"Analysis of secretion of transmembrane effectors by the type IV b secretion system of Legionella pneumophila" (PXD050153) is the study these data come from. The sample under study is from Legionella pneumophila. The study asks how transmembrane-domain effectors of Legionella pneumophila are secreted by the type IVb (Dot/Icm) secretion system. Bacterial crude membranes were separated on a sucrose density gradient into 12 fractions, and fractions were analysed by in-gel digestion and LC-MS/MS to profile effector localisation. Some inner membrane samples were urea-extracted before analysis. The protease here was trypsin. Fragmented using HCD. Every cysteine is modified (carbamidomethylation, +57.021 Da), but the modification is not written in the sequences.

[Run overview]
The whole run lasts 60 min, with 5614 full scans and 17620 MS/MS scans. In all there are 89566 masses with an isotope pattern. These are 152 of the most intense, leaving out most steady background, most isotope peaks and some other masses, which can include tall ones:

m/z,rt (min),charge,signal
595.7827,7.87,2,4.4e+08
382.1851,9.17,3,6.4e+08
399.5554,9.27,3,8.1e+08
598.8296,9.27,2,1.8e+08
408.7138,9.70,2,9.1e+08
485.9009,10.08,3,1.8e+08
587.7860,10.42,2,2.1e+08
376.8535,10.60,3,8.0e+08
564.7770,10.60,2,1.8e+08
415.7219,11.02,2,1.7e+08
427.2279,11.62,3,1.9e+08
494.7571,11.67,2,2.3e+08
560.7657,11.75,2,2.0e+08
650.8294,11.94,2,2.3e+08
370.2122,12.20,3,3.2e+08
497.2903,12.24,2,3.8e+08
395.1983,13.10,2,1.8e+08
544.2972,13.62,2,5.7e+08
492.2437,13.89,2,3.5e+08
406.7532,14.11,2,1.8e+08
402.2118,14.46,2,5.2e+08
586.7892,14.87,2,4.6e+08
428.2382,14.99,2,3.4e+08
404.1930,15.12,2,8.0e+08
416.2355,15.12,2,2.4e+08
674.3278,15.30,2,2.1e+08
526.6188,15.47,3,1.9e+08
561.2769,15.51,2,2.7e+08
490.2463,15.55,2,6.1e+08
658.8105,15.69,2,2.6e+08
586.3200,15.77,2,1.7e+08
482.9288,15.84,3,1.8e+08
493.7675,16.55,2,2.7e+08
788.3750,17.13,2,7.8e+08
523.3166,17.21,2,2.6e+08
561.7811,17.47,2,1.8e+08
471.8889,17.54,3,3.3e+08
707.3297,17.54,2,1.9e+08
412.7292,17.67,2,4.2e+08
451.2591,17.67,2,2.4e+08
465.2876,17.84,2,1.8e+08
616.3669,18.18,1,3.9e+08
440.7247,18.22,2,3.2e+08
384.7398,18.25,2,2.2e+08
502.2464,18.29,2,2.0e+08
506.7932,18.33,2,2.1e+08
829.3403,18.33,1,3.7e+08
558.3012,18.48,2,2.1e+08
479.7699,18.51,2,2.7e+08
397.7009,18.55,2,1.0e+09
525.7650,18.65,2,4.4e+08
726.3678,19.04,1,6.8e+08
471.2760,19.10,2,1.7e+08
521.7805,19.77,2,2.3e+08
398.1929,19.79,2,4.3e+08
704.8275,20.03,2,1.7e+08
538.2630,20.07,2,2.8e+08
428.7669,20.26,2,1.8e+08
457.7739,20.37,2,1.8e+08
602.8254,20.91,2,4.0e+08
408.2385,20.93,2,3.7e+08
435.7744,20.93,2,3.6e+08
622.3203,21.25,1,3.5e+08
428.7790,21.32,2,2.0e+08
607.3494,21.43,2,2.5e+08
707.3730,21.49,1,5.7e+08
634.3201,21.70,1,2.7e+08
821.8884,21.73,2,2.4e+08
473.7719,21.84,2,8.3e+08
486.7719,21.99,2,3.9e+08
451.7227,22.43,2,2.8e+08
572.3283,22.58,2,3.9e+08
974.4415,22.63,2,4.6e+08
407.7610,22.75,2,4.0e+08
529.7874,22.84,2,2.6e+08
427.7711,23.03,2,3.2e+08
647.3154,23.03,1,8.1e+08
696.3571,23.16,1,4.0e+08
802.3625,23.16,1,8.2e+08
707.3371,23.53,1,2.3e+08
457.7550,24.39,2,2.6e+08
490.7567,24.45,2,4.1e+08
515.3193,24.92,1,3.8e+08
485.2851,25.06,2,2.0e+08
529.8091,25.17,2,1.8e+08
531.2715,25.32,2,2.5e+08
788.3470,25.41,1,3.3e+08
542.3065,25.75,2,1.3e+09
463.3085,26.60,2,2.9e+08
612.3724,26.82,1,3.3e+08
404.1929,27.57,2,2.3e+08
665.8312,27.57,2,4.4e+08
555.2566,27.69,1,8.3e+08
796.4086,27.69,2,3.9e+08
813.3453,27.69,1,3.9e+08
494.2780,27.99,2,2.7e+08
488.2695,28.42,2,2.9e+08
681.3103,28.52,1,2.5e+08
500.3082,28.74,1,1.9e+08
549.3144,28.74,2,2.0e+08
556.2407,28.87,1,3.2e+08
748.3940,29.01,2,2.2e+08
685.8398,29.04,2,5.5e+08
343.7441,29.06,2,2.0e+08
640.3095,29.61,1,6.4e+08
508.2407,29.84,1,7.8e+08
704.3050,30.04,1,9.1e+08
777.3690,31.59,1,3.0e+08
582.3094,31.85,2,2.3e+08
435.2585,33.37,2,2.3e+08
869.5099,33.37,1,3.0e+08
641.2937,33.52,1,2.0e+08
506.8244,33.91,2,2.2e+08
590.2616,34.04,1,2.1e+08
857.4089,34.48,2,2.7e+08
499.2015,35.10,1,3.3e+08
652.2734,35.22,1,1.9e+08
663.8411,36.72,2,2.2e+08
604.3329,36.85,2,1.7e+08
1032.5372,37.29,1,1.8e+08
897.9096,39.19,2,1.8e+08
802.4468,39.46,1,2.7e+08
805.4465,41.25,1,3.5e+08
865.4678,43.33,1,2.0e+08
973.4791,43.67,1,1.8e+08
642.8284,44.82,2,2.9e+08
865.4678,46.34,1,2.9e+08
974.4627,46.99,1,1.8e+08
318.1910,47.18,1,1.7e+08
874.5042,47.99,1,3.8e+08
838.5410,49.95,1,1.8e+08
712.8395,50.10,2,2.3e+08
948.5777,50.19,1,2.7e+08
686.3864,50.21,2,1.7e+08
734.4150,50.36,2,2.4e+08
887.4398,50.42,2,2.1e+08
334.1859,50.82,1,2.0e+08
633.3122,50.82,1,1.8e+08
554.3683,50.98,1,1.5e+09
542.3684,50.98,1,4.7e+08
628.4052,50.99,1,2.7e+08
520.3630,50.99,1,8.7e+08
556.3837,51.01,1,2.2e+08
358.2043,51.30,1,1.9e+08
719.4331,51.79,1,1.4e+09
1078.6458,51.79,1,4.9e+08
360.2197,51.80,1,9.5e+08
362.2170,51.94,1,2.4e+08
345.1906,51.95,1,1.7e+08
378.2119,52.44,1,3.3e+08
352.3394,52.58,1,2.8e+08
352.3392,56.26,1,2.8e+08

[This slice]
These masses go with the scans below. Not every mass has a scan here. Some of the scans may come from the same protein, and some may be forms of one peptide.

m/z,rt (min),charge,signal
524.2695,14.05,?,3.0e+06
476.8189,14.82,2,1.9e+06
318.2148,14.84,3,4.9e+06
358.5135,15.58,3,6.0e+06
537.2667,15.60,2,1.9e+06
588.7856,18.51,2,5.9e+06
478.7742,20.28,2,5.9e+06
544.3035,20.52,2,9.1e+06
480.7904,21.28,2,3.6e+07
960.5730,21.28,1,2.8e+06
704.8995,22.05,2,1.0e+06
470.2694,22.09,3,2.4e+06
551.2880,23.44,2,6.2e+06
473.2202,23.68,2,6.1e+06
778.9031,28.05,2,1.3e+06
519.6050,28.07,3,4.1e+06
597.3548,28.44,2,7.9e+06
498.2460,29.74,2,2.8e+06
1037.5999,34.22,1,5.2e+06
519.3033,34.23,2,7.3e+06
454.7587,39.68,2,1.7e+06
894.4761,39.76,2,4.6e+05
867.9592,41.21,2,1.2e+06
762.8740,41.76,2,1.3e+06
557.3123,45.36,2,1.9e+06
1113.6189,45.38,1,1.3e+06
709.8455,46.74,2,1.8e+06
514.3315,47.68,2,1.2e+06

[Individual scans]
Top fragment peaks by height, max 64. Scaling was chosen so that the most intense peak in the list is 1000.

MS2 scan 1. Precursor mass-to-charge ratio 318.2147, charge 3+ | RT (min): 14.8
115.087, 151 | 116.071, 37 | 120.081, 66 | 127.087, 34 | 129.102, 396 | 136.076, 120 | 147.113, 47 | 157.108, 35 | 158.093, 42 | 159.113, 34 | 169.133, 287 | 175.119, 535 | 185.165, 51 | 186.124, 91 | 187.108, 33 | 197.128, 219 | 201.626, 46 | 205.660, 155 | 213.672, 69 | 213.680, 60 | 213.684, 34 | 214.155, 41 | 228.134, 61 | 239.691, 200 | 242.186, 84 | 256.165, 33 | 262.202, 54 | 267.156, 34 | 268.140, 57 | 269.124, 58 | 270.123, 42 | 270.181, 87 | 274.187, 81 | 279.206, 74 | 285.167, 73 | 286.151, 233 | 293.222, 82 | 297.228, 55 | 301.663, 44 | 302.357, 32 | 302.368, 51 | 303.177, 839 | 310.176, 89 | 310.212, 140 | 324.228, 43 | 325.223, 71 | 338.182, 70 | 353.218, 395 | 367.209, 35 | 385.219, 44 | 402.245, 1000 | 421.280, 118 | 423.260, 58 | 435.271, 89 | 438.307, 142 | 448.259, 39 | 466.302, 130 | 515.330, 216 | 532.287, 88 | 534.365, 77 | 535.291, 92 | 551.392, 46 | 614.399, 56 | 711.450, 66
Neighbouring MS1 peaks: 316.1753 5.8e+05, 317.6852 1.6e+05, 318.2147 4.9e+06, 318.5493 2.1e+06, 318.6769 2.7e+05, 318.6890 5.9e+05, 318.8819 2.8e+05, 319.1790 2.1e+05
Best match: LKPVLVQR, probability 95%
Protein: Aldehyde dehydrogenase (JBJ86_01755, A0AAN5SZN5)
Peak labels: 175.12: y1; 303.18: y2; 402.25: y3; 201.63: y3^2; 515.33: y4; 614.40: y5; 711.45: y6; 242.19: b2; 438.31: b4; 551.39: b5; 157.11: y1-H2O; 158.09: y1-NH3; 285.17: y2-H2O; 286.15: y2-NH3; 385.22: y3-NH3; 421.28: b4-NH3; 534.37: b5-NH3; 169.13: PV-CO internal; 197.13: PV internal; 228.13: VQ internal; 310.21: PVL internal; 325.22: KPV internal

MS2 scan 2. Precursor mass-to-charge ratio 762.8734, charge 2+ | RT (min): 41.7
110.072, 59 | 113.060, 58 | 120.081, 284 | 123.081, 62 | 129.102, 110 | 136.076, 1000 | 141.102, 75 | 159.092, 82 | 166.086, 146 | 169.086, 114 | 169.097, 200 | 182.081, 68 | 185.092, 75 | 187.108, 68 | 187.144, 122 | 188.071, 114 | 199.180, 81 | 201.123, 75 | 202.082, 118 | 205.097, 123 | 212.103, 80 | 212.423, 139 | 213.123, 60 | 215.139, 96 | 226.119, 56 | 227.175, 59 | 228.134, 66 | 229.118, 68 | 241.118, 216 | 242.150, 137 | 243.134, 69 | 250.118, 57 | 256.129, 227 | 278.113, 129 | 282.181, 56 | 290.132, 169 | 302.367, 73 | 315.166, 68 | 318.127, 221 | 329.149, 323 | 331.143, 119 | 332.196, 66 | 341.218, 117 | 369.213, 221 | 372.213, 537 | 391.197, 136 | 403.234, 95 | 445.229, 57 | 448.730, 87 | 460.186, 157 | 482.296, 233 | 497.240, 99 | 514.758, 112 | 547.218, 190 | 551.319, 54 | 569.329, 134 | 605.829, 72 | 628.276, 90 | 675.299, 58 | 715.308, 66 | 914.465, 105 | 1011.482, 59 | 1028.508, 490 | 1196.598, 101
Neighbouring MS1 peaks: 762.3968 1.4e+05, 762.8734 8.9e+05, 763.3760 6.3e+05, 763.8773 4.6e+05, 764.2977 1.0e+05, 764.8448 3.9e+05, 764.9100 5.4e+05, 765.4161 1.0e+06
Best match: SPAILSPTM(ox)NPAYF, probability 75% or SPAIISPTM(ox)NPAYF, probability 25%
The I/L forms fit the peaks equally well.
Protein: Aldehyde dehydrogenase (JBJ86_01755, A0AAN5SZN5)
Peak labels for the leading candidate: 166.09: y1; 329.15: y2; 497.24: y4; 185.09: b2; 256.13: b3; 369.21: b4; 482.30: b5; 569.33: b6; 914.47: b9; 1028.51: b10; 1196.60: b12; 551.32: b6-H2O; 1011.48: b10-NH3; 228.13: a3; 341.22: a4; 141.10: PA-CO internal; 169.10: PA internal; 199.18: IL-CO internal; 201.12: LS internal; 212.10: NP internal; 227.18: IL internal; 282.18: PAI internal; 460.19: PTM(ox)N internal; 628.28: PTM(ox)NPA internal; 120.08: immonium F; 136.08: immonium Y

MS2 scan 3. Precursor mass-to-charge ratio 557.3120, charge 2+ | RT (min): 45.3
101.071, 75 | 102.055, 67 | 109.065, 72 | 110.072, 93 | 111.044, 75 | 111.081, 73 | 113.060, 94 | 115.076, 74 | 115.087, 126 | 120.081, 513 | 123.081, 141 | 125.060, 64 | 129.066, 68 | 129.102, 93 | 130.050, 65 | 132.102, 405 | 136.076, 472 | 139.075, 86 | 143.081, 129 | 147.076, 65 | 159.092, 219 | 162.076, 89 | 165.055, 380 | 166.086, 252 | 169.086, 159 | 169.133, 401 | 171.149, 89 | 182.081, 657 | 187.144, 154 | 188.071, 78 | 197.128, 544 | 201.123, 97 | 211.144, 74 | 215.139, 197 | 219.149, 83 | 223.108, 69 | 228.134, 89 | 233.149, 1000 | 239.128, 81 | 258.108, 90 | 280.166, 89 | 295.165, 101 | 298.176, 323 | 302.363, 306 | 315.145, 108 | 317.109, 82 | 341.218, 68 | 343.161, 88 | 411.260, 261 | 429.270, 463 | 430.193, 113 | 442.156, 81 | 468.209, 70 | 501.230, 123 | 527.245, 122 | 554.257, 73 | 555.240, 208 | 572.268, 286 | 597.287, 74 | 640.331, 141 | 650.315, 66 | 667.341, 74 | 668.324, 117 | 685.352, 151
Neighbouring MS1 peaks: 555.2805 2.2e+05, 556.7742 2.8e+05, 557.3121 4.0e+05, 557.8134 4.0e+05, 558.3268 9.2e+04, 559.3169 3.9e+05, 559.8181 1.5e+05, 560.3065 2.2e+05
Best match: AASDNLIPVTL, probability 99%
Protein: Aldehyde dehydrogenase (JBJ86_01755, A0AAN5SZN5)
Peak labels: 132.10: y1; 233.15: y2; 429.27: y4; 143.08: b2; 572.27: b6; 685.35: b7; 215.14: y2-H2O; 411.26: y4-H2O; 442.16: b5-NH3; 554.26: b6-H2O; 555.24: b6-NH3; 667.34: b7-H2O; 668.32: b7-NH3; 115.09: a2; 280.17: PVT-H2O internal; 298.18: PVT internal; 317.11: SDN internal; 341.22: NLI internal; 343.16: DNL internal; 430.19: SDNL internal

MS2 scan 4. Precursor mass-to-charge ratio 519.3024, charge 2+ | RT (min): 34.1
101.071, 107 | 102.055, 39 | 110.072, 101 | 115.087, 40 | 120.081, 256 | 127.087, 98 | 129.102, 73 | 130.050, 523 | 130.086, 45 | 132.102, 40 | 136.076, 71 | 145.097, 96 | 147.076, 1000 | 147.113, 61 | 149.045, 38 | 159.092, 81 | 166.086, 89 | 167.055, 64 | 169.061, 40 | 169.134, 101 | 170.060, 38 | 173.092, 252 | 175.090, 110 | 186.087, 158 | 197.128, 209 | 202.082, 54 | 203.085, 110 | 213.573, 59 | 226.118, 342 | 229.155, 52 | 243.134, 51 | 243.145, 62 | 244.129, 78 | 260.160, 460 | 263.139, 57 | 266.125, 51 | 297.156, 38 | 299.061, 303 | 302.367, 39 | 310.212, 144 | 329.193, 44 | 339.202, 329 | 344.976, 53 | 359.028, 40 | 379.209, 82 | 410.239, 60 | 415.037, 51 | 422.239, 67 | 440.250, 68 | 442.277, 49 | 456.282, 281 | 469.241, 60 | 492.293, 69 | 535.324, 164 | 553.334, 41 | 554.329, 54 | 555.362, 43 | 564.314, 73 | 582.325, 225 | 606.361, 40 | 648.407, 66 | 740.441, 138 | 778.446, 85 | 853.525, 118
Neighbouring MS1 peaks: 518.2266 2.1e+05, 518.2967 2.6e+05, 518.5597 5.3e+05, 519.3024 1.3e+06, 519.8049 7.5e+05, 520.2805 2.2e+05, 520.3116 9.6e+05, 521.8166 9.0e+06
Best match: TAAPQLPVIQ, probability 99%
Protein: Lipoprotein (JBJ86_03495, A0AAN5PF07)
Peak labels: 147.08: y1; 260.16: y2; 456.28: y4; 173.09: b2; 244.13: b3; 469.24: b5; 582.33: b6; 778.45: b8; 130.05: y1-NH3; 243.13: y2-NH3; 226.12: b3-H2O; 564.31: b6-H2O; 145.10: a2; 554.33: a6; 169.13: PV-CO internal; 197.13: PV internal; 297.16: APQ internal; 310.21: LPV internal; 339.20: PQL internal; 410.24: APQL internal; 535.32: PQLPV internal; 648.41: PQLPVI internal; 101.07: immonium Q

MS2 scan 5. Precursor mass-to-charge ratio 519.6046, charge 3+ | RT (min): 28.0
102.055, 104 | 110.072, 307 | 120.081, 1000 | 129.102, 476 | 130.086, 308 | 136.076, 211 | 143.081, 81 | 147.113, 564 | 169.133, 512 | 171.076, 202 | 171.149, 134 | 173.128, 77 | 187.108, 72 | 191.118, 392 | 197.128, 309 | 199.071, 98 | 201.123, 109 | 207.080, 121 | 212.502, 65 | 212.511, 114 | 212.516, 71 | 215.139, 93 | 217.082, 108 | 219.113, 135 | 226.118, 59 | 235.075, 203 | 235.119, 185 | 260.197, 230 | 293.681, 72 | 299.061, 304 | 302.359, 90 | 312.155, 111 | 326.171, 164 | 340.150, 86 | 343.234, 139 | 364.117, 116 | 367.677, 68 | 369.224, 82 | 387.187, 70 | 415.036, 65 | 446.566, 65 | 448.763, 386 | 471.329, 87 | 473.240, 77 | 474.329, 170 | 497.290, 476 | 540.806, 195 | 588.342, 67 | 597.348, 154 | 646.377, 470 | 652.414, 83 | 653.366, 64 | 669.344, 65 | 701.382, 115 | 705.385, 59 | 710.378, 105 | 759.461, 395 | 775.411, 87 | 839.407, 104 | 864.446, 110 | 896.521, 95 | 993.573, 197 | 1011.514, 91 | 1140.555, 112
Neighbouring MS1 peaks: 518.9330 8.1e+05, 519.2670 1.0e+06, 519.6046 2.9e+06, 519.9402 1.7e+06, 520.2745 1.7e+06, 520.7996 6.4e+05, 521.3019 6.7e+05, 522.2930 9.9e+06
Best match: M(ox)SELSPHIGDTLLK, probability 99%
Protein: Aldehyde dehydrogenase (JBJ86_01755, A0AAN5SZN5)
Peak labels: 147.11: y1; 260.20: y2; 474.33: y4; 646.38: y6; 759.46: y7; 896.52: y8; 448.76: y8^2; 993.57: y9; 497.29: y9^2; 540.81: y10^2; 597.35: y11^2; 705.39: y13^2; 235.08: b2; 364.12: b3; 129.10: y1-H2O; 130.09: y1-NH3; 588.34: y11-H2O^2; 171.08: b2-CH4SO; 207.08: a2; 387.19: IGDT internal; 102.06: immonium E; 110.07: immonium H

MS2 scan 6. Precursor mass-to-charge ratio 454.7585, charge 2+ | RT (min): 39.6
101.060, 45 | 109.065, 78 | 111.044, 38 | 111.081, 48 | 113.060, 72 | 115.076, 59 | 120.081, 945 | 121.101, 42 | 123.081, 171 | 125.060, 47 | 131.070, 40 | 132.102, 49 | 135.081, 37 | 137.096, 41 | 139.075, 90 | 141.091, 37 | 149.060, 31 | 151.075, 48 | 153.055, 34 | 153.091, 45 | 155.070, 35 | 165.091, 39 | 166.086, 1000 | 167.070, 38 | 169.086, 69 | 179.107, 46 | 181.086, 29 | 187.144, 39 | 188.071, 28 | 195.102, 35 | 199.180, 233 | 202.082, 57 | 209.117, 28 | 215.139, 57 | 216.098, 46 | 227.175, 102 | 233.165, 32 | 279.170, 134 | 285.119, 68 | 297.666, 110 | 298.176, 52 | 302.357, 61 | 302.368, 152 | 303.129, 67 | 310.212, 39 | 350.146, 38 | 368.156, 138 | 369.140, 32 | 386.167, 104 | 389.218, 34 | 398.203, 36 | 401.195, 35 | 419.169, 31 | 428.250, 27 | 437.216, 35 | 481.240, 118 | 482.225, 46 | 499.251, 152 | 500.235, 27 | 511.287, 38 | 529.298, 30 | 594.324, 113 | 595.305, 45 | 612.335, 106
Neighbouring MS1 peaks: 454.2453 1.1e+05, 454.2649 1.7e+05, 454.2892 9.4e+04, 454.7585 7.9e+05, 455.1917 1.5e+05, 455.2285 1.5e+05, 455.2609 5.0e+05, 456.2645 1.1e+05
Best match: LISNTTLF, probability 99%
Protein: DUF4153 domain-containing protein (JBK99_06160, A0A4T1EEH3)
Peak labels: 166.09: y1; 279.17: y2; 595.31: y5; 227.18: b2; 428.25: b4; 529.30: b5; 511.29: b5-H2O; 612.34: b6-H2O; 199.18: a2; 187.14: TL-CO internal; 202.08: SN internal; 215.14: TL internal; 216.10: NT internal; 285.12: SNT-H2O internal; 303.13: SNT internal; 120.08: immonium F

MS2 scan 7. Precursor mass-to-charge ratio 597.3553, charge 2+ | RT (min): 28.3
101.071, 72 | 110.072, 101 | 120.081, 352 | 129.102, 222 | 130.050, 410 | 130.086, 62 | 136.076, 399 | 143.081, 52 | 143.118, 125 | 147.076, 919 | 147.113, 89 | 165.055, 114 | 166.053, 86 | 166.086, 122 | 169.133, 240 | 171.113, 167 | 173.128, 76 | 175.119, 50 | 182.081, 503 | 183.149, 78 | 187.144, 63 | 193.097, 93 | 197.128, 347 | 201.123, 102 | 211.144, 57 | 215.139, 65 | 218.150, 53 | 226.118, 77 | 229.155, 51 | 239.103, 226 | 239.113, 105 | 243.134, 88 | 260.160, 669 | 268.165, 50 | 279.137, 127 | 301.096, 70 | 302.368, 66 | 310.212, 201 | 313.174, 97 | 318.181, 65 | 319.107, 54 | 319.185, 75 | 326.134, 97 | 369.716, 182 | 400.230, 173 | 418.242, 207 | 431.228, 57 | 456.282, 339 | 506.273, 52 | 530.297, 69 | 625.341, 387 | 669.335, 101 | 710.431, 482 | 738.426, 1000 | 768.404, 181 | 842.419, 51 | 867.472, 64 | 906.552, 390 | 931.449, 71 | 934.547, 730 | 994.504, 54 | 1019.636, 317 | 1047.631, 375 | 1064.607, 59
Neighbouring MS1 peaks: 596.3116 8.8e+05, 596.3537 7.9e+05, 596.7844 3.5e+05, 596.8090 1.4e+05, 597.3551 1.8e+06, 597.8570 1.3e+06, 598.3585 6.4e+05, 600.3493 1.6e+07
Relative to scan 4, this peptide measures about 156.11 Da heavier. Shared peaks include scan 4's y1, y2 and y4. Moved by the same mass: that scan's b3 to 400.23 (b4 here), b5 to 625.34 (b6 here), b6 to 738.43 (b7 here), b8 to 934.55 (b9 here).
Best match: RTAAPQLPVIQ, probability 99%
Protein: Lipoprotein (JBJ86_03495, A0AAN5PF07)
Peak labels: 147.08: y1; 260.16: y2; 456.28: y4; 400.23: b4; 625.34: b6; 313.17: b6^2; 738.43: b7; 369.72: b7^2; 418.24: b8^2; 934.55: b9; 1047.63: b10; 130.05: y1-NH3; 243.13: y2-NH3; 710.43: a7; 906.55: a9; 1019.64: a10; 143.08: AA internal; 169.13: PV-CO internal; 183.15: LP-CO internal; 197.13: PV internal; 211.14: LP internal; 226.12: PQ internal; 310.21: LPV internal; 101.07: immonium Q

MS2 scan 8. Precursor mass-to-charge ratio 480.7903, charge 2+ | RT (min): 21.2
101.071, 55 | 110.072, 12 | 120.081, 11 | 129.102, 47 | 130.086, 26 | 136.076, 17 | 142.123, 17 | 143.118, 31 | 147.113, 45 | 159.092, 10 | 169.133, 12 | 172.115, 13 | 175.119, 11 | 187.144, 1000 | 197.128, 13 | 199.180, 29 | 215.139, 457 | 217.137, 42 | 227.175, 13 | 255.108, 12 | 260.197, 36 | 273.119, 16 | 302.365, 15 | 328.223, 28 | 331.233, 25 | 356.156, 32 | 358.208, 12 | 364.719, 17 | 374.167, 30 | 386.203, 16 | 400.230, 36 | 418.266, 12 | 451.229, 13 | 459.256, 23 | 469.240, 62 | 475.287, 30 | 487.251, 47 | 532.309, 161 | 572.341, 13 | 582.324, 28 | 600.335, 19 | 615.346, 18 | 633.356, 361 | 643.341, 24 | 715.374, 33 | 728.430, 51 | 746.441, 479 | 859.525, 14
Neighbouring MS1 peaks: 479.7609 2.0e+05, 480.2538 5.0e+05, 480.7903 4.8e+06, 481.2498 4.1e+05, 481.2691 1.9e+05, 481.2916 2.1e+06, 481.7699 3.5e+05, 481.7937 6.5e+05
Best match: TILTEKAGK, probability 99%
Protein: Large ribosomal subunit protein uL29 (rpmC, Q5ZYN5)
Peak labels: 147.11: y1; 532.31: y5; 633.36: y6; 746.44: y7; 859.53: y8; 215.14: b2; 328.22: b3; 129.10: y1-H2O; 130.09: y1-NH3; 615.35: y6-H2O; 728.43: y7-H2O; 364.72: y7-H2O^2; 197.13: b2-H2O; 187.14: a2; 199.18: IL-CO internal; 227.18: IL internal; 386.20: EKAG internal

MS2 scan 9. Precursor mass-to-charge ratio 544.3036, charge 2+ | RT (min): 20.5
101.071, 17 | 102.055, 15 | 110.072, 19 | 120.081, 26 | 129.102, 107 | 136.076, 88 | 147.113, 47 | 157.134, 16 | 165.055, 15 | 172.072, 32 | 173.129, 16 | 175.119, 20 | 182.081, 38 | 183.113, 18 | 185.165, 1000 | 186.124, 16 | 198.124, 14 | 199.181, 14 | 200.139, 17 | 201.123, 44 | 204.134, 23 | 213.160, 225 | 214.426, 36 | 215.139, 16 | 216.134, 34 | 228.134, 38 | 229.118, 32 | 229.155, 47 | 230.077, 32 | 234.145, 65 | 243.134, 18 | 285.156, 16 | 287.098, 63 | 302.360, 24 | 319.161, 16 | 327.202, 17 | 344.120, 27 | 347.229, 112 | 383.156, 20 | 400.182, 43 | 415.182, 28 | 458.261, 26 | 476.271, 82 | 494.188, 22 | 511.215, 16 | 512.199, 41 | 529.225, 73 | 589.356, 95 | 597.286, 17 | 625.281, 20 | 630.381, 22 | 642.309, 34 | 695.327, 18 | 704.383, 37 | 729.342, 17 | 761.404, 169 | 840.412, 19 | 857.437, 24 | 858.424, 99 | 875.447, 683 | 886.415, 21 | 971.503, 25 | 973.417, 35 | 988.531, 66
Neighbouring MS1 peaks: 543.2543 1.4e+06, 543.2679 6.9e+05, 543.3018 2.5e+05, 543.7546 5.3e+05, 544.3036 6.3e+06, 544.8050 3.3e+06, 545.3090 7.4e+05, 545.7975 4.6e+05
Best match: VINGDIELSK, probability 99%
Protein: Aldehyde dehydrogenase (JBJ86_01755, A0AAN5SZN5)
Peak labels: 147.11: y1; 234.15: y2; 347.23: y3; 476.27: y4; 589.36: y5; 704.38: y6; 761.40: y7; 875.45: y8; 988.53: y9; 213.16: b2; 327.20: b3; 129.10: y1-H2O; 216.13: y2-H2O; 458.26: y4-H2O; 857.44: y8-H2O; 858.42: y8-NH3; 971.50: y9-NH3; 185.17: a2; 172.07: NG internal; 173.13: LS-CO internal; 183.11: LS-H2O internal; 200.14: IN-CO internal; 201.12: LS internal; 215.14: IE-CO internal; 228.13: IN internal; 229.12: DI internal; 243.13: IE internal; 285.16: ING internal; 287.10: NGD internal; 400.18: INGD internal; 415.18: GDIE internal; 102.06: immonium E

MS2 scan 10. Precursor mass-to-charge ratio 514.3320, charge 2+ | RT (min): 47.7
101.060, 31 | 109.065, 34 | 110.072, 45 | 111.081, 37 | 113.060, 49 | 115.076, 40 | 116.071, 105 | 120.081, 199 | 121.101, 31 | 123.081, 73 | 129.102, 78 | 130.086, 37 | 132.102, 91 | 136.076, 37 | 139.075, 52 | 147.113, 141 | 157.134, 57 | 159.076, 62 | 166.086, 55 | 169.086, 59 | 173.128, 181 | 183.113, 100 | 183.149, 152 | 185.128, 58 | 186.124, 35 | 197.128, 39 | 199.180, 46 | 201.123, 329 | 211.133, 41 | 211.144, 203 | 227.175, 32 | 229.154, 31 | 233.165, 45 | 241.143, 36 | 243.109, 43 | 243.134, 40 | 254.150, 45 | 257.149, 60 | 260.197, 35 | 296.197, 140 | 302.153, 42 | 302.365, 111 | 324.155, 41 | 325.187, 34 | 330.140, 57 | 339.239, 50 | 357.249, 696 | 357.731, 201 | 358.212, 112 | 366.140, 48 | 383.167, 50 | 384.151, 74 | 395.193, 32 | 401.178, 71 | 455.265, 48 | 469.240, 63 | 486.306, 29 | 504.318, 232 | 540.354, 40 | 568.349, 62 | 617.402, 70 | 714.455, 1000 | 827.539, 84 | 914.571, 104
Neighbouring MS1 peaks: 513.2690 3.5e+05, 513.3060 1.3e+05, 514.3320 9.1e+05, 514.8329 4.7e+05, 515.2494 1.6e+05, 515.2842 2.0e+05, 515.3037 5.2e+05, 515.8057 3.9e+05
Best match: LSIPLFPLK, probability 99%
Protein: DUF4153 domain-containing protein (JBK99_06160, A0A4T1EEH3)
Peak labels: 147.11: y1; 260.20: y2; 357.25: y3; 504.32: y4; 617.40: y5; 714.46: y6; 357.73: y6^2; 827.54: y7; 914.57: y8; 201.12: b2; 129.10: y1-H2O; 130.09: y1-NH3; 339.24: y3-H2O; 486.31: y4-H2O; 183.11: b2-H2O; 296.20: b3-H2O; 173.13: a2; 183.15: IP-CO internal; 211.14: IP internal; 358.21: PLF internal; 455.27: PLFP internal; 568.35: PLFPL internal; 120.08: immonium F

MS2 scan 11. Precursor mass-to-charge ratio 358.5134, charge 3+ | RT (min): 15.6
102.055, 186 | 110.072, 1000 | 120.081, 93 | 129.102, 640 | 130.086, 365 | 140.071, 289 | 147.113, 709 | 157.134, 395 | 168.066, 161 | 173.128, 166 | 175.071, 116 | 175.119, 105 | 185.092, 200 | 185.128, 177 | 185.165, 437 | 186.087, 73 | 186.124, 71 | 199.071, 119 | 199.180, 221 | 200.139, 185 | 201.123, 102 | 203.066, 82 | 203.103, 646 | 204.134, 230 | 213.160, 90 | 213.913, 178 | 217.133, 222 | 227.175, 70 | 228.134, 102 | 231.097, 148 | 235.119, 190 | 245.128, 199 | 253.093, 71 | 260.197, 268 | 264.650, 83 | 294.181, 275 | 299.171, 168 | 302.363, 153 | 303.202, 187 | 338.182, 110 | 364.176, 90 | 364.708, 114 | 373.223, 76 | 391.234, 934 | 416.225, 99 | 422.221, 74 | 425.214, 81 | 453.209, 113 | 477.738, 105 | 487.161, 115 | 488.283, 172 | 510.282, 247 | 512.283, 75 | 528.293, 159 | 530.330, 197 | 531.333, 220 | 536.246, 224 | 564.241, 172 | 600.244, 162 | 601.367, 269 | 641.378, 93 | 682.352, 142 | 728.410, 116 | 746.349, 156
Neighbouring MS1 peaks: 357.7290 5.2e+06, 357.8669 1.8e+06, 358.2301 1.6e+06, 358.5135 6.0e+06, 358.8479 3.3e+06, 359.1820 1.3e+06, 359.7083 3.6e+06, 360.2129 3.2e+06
Best match: TEDSLHPFK, probability 99%
Protein: Decaprenyl-phosphate phosphoribosyltransferase (I8Y58_000428, A0AAN5KP20)
Peak labels: 147.11: y1; 294.18: y2; 391.23: y3; 528.29: y4; 264.65: y4^2; 641.38: y5; 728.41: y6; 364.71: y6^2; 422.22: y7^2; 231.10: b2; 129.10: y1-H2O; 130.09: y1-NH3; 373.22: y3-H2O; 510.28: y4-H2O; 477.74: y8-H2O^2; 203.10: a2; 338.18: SLH internal; 453.21: DSLH internal; 102.06: immonium E; 110.07: immonium H; 120.08: immonium F

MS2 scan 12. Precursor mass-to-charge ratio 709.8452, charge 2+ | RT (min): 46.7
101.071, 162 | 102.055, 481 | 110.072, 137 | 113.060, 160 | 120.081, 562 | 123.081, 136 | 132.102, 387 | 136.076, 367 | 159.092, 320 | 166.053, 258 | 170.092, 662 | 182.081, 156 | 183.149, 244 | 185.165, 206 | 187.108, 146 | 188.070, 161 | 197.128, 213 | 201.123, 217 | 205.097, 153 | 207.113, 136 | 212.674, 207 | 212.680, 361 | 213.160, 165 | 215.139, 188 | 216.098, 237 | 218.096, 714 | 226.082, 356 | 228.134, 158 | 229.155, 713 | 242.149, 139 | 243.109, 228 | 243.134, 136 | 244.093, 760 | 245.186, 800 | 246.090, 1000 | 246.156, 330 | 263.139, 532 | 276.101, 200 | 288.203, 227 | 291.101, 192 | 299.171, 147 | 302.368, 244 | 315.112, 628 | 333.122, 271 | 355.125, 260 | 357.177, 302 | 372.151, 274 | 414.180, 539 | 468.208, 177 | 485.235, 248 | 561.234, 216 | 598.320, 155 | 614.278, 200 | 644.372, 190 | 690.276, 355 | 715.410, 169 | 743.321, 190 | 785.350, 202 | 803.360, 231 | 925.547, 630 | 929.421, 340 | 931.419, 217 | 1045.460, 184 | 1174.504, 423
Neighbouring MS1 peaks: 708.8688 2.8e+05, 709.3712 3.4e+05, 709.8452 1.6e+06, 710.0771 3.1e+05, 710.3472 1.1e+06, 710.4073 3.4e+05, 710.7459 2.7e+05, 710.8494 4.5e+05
Best match: NMSVEELQNELL, probability 99%
Protein: Large ribosomal subunit protein uL29 (rpmC, Q5ZYN5)
Peak labels: 132.10: y1; 245.19: y2; 246.09: b2; 333.12: b3; 561.23: b5; 690.28: b6; 803.36: b7; 931.42: b8; 1045.46: b9; 1174.50: b10; 598.32: y5-H2O; 315.11: b3-H2O; 414.18: b4-H2O; 785.35: b7-H2O; 218.10: a2; 357.18: NEL internal; 372.15: QNE internal; 485.24: ELQN internal; 101.07: immonium Q; 102.06: immonium E

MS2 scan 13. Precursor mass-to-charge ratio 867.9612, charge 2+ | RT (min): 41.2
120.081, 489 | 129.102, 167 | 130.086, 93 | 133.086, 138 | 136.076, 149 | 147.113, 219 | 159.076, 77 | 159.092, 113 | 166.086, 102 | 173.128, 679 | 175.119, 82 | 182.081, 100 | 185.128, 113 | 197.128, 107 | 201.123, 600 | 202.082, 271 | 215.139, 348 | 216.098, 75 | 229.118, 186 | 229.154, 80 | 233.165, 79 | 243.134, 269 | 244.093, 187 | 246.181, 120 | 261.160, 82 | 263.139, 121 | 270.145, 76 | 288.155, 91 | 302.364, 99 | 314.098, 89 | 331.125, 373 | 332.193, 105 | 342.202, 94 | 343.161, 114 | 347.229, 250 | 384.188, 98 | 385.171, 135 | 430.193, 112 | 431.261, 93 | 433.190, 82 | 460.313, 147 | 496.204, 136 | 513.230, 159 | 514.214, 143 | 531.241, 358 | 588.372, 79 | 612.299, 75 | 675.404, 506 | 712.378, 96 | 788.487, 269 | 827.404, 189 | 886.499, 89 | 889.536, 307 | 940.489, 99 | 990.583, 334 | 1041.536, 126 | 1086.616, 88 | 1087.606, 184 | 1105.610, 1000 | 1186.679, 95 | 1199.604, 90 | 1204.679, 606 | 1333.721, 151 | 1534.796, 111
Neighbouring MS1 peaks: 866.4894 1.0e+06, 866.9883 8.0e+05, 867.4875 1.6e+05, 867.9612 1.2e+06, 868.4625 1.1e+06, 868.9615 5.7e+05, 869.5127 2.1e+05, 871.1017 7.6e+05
Best match: SLSNEVDTTISQLTVK, probability 99%
Protein: LPS export ABC transporter periplasmic protein LptC (lpg0838, Q5ZX94)
Peak labels: 147.11: y1; 246.18: y2; 347.23: y3; 460.31: y4; 588.37: y5; 675.40: y6; 788.49: y7; 889.54: y8; 990.58: y9; 1105.61: y10; 1204.68: y11; 1333.72: y12; 1534.80: y14; 201.12: b2; 288.16: b3; 531.24: b5; 129.10: y1-H2O; 130.09: y1-NH3; 229.15: y2-NH3; 1087.61: y10-H2O; 1186.68: y11-H2O; 270.15: b3-H2O; 384.19: b4-H2O; 385.17: b4-NH3; 513.23: b5-H2O; 514.21: b5-NH3; 612.30: b6-H2O; 173.13: a2; 197.13: TI-H2O internal; 202.08: SN internal; 215.14: TI internal; 216.10: SQ internal; 229.12: EV internal; 244.09: NE internal; 331.13: SNE internal; 343.16: NEV internal; 430.19: SNEV internal

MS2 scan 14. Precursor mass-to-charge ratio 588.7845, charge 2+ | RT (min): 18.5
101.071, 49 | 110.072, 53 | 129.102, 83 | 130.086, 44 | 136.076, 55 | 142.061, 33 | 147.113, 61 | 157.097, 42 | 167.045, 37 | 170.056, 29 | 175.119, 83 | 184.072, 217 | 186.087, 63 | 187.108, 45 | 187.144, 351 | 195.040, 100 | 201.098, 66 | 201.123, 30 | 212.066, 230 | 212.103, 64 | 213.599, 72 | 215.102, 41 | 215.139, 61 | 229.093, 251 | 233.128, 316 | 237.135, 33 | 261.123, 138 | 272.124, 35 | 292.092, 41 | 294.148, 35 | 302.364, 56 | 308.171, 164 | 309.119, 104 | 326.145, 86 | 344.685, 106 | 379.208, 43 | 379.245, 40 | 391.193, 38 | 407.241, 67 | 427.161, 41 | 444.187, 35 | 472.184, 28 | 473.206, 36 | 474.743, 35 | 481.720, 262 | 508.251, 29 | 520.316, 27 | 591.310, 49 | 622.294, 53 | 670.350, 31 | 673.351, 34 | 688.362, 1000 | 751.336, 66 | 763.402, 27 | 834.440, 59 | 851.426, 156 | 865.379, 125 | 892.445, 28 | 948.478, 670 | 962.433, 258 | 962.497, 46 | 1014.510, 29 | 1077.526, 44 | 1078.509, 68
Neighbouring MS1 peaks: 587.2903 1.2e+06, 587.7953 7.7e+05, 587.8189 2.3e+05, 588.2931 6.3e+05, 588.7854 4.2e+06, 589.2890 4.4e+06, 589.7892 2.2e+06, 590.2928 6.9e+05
Best match: NNPYPSLSER, probability 99%
Protein: Aldehyde dehydrogenase (JBJ86_01755, A0AAN5SZN5)
Peak labels: 175.12: y1; 391.19: y3; 591.31: y5; 688.36: y6; 344.69: y6^2; 851.43: y7; 948.48: y8; 474.74: y8^2; 229.09: b2; 326.15: b3; 670.35: y6-H2O; 212.07: b2-NH3; 309.12: b3-NH3; 472.18: b4-NH3; 201.10: a2; 201.12: SL internal; 212.10: NP internal; 233.13: PY-CO internal; 261.12: PY internal; 136.08: immonium Y

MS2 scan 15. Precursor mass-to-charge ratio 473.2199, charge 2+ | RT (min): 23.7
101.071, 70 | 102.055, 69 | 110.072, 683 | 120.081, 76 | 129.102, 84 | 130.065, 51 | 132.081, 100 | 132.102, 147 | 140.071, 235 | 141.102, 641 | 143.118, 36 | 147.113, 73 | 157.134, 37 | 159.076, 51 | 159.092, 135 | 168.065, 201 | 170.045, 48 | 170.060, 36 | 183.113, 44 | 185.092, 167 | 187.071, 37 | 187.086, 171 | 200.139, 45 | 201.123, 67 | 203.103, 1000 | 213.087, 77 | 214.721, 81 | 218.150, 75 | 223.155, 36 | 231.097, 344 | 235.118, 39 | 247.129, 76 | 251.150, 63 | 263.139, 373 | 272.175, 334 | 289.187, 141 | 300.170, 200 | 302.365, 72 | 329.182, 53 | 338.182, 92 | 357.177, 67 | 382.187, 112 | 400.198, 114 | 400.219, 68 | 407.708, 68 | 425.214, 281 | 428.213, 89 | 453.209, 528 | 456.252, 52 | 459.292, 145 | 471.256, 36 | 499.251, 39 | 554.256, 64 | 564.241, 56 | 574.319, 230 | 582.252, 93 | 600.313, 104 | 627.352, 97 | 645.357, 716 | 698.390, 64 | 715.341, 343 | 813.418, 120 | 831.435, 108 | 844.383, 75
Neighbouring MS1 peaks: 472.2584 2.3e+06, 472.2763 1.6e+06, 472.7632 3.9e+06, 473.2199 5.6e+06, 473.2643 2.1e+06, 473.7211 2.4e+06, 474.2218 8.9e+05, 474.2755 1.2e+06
Relative to scan 11, the neutral mass is about 128.09 Da lighter. Recurring here: that scan's b2. Shifted by that mass: scan 11's y3 to 263.14 (y2 here), y4 to 400.20 (y3 here), y6 to 600.31 (y5 here).
Best match: TEDSLHPF, probability 98%
Protein: Decaprenyl-phosphate phosphoribosyltransferase (I8Y58_000428, A0AAN5KP20)
Peak labels: 263.14: y2; 400.20: y3; 600.31: y5; 715.34: y6; 844.38: y7; 231.10: b2; 382.19: y3-H2O; 213.09: b2-H2O; 203.10: a2; 338.18: SLH internal; 453.21: DSLH internal; 102.06: immonium E; 110.07: immonium H; 120.08: immonium F

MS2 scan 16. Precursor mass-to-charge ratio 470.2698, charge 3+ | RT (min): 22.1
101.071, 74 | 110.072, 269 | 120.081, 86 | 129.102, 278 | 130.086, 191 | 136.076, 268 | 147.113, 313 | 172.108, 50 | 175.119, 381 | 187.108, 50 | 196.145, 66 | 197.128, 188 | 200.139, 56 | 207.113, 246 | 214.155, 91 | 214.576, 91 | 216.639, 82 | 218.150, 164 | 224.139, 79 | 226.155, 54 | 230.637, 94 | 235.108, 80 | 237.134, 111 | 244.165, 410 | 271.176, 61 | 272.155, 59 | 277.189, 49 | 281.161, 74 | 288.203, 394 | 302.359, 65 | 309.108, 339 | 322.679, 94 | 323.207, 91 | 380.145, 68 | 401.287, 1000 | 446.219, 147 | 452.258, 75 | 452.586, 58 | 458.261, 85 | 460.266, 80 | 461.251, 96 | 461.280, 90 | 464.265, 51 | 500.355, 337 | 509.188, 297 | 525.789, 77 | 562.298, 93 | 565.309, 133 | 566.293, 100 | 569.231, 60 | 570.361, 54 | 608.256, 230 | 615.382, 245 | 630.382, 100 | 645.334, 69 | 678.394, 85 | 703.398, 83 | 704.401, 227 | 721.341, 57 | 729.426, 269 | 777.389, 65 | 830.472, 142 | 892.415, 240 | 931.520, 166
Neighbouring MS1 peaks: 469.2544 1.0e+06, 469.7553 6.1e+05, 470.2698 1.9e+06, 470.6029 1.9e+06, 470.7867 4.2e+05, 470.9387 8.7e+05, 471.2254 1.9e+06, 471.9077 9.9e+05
Best match: QLVHTTNDVLLR, probability 99%
Protein: ParA family protein (soj, A0A133WX00)
Peak labels: 175.12: y1; 288.20: y2; 401.29: y3; 500.36: y4; 615.38: y5; 729.43: y6; 830.47: y7; 931.52: y8; 271.18: y2-NH3; 525.79: y9-H2O^2; 224.14: b2-H2O; 323.21: b3-H2O; 460.27: b4-H2O; 461.25: b4-NH3; 230.64: b4-H2O^2; 562.30: b5-NH3; 281.16: b5-H2O^2; 777.39: b7-NH3; 892.42: b8-NH3; 446.22: b8-H2O^2; 101.07: a1; 214.16: a2; 464.27: precursor-H2O^3; 237.13: VH internal; 110.07: immonium H

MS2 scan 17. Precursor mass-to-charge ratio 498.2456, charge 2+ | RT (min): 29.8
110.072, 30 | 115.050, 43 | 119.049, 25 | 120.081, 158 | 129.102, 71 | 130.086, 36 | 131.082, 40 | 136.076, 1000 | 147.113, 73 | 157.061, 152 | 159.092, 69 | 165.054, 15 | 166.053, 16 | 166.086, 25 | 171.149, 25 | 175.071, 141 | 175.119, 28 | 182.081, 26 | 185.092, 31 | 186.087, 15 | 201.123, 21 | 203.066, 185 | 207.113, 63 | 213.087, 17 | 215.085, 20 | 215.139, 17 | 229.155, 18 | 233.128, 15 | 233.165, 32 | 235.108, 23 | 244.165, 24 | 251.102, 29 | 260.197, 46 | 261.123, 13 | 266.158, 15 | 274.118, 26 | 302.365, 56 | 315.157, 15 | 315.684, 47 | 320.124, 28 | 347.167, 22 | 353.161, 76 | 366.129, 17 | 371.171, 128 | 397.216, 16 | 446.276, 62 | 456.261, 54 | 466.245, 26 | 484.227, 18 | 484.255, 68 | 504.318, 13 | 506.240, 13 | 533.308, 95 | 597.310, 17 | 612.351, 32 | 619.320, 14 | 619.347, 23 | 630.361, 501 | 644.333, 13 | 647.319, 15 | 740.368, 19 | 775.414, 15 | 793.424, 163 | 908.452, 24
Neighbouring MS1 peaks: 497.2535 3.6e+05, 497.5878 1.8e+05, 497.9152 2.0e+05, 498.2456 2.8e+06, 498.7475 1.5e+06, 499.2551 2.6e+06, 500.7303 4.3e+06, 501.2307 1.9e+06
Best match: SDYPSWLK, probability 99%
Protein: DUF4153 domain-containing protein (JBK99_06160, A0A4T1EEH3)
Peak labels: 147.11: y1; 260.20: y2; 446.28: y3; 533.31: y4; 630.36: y5; 315.68: y5^2; 793.42: y6; 397.22: y6^2; 908.45: y7; 203.07: b2; 366.13: b3; 129.10: y1-H2O; 130.09: y1-NH3; 612.35: y5-H2O; 775.41: y6-H2O; 175.07: a2; 185.09: PS internal; 233.13: YP-CO internal; 261.12: YP internal; 274.12: SW internal; 353.16: PSW-H2O internal; 371.17: PSW internal; 484.26: PSWL internal; 136.08: immonium Y; 159.09: immonium W

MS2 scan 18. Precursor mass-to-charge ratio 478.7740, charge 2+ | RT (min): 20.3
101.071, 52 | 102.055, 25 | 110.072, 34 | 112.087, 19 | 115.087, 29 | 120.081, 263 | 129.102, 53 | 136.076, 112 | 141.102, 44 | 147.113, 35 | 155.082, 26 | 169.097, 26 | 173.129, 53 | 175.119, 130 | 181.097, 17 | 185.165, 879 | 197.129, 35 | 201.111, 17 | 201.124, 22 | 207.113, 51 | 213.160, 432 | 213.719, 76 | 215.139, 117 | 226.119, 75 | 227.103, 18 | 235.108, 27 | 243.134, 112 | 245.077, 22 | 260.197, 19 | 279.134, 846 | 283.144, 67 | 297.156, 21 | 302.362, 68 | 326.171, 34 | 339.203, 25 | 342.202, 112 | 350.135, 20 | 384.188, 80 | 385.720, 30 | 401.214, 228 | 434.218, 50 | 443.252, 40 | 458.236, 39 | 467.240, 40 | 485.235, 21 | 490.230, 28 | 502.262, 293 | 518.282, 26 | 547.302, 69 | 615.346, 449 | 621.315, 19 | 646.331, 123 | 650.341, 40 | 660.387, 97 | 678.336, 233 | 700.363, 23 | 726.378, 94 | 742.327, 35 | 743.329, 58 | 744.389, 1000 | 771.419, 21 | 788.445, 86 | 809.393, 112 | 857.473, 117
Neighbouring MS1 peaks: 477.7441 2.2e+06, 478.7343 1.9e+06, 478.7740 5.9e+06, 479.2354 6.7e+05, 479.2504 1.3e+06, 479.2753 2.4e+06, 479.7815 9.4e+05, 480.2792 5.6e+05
Best match: APQLIMQR, probability 85%
Protein: TolC family protein (JBJ86_13830, A0AAN5T2M9)
Peak labels: 175.12: y1; 434.22: y3; 547.30: y4; 660.39: y5; 788.45: y6; 443.25: y7^2; 169.10: b2; 297.16: b3; 771.42: y6-NH3; 141.10: a2; 101.07: immonium Q; 112.09: immonium R-NH3

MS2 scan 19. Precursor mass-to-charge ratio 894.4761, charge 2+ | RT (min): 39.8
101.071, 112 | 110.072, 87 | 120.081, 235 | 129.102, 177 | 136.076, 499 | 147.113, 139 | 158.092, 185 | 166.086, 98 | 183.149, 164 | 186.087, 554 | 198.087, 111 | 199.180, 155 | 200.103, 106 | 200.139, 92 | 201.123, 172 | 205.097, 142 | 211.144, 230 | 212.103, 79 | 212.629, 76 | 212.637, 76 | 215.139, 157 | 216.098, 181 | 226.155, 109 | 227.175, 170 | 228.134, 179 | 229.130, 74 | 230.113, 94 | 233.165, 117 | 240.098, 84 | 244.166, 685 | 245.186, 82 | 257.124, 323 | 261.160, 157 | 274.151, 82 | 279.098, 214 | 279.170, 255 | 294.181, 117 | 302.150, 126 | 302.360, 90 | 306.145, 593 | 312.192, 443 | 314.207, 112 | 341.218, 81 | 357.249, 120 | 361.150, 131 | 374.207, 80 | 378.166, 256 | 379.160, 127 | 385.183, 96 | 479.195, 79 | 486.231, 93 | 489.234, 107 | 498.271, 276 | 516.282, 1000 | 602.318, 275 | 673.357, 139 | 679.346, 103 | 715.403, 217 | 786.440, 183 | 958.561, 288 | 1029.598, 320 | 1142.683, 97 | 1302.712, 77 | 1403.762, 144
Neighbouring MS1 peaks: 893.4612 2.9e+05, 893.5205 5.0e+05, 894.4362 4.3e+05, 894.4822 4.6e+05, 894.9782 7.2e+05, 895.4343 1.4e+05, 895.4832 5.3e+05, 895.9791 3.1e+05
Best match: NAAQTCIAPDYLLIPK, probability 99%
Protein: Aldehyde dehydrogenase (JBJ86_01755, A0AAN5SZN5)
Peak labels: 147.11: y1; 244.17: y2; 357.25: y3; 958.56: y8; 1029.60: y9; 1142.68: y10; 1302.71: y11; 1403.76: y12; 186.09: b2; 257.12: b3; 385.18: b4; 486.23: b5; 129.10: y1-H2O; 226.16: y2-H2O; 240.10: b3-NH3; 158.09: a2; 229.13: a3; 489.23: PDYL internal; 602.32: PDYLL internal; 715.40: PDYLLI internal; 101.07: immonium Q; 136.08: immonium Y

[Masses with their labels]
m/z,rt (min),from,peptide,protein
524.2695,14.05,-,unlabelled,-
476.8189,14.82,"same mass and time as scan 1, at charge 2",LKPVLVQR,Aldehyde dehydrogenase (A0AAN5SZN5)
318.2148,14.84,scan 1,LKPVLVQR,Aldehyde dehydrogenase (A0AAN5SZN5)
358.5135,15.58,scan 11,TEDSLHPFK,Decaprenyl-phosphate phosphoribosyltransferase (A0AAN5KP20)
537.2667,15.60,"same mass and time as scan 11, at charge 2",TEDSLHPFK,Decaprenyl-phosphate phosphoribosyltransferase (A0AAN5KP20)
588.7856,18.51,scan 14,NNPYPSLSER,Aldehyde dehydrogenase (A0AAN5SZN5)
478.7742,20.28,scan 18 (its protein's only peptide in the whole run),APQLIMQR,TolC family protein (A0AAN5T2M9) (rests on one peptide)
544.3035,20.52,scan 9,VINGDIELSK,Aldehyde dehydrogenase (A0AAN5SZN5)
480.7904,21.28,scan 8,TILTEKAGK,rpmC
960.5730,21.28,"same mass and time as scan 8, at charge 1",TILTEKAGK,rpmC
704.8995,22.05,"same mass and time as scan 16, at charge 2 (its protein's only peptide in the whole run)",QLVHTTNDVLLR,soj (rests on one peptide)
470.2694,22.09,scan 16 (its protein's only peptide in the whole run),QLVHTTNDVLLR,soj (rests on one peptide)
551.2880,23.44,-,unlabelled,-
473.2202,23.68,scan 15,TEDSLHPF,Decaprenyl-phosphate phosphoribosyltransferase (A0AAN5KP20)
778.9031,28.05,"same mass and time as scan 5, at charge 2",M(ox)SELSPHIGDTLLK,Aldehyde dehydrogenase (A0AAN5SZN5)
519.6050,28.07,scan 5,M(ox)SELSPHIGDTLLK,Aldehyde dehydrogenase (A0AAN5SZN5)
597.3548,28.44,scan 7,RTAAPQLPVIQ,Lipoprotein (A0AAN5PF07)
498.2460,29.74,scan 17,SDYPSWLK,DUF4153 domain-containing protein (A0A4T1EEH3)
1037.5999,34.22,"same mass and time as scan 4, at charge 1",TAAPQLPVIQ,Lipoprotein (A0AAN5PF07)
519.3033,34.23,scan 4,TAAPQLPVIQ,Lipoprotein (A0AAN5PF07)
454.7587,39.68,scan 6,LISNTTLF,DUF4153 domain-containing protein (A0A4T1EEH3)
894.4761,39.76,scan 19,NAAQTCIAPDYLLIPK,Aldehyde dehydrogenase (A0AAN5SZN5)
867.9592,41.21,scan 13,SLSNEVDTTISQLTVK,LPS export ABC transporter periplasmic protein LptC (Q5ZX94)
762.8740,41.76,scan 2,SPAILSPTM(ox)NPAYF (I or L uncertain),Aldehyde dehydrogenase (A0AAN5SZN5)
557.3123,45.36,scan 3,AASDNLIPVTL,Aldehyde dehydrogenase (A0AAN5SZN5)
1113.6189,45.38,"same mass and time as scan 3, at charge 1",AASDNLIPVTL,Aldehyde dehydrogenase (A0AAN5SZN5)
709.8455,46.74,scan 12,NMSVEELQNELL,rpmC
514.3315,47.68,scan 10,LSIPLFPLK,DUF4153 domain-containing protein (A0A4T1EEH3)

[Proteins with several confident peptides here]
- Scans 1, 2, 3, 5, 9, 14 and 19: 7 peptides of Aldehyde dehydrogenase (JBJ86_01755, A0AAN5SZN5). These scans cover residues 16-25, 139-152, 165-174, 199-209, 215-228, 238-253 and 428-435 of its 467 residues.
- Scans 4 and 7: 2 peptides of Lipoprotein (JBJ86_03495, A0AAN5PF07). These scans cover residues 78-88 of its 88 residues.
- Scans 6, 10 and 17: 3 peptides of DUF4153 domain-containing protein (JBK99_06160, A0A4T1EEH3). These scans cover residues 73-81, 178-185 and 268-275 of its 378 residues.
- Scans 8 and 12: 2 peptides of Large ribosomal subunit protein uL29 (rpmC, Q5ZYN5). These scans cover residues 9-20 and 56-64 of its 64 residues.
- Scans 11 and 15: 2 peptides of Decaprenyl-phosphate phosphoribosyltransferase (I8Y58_000428, A0AAN5KP20). These scans cover residues 75-83 of its 294 residues.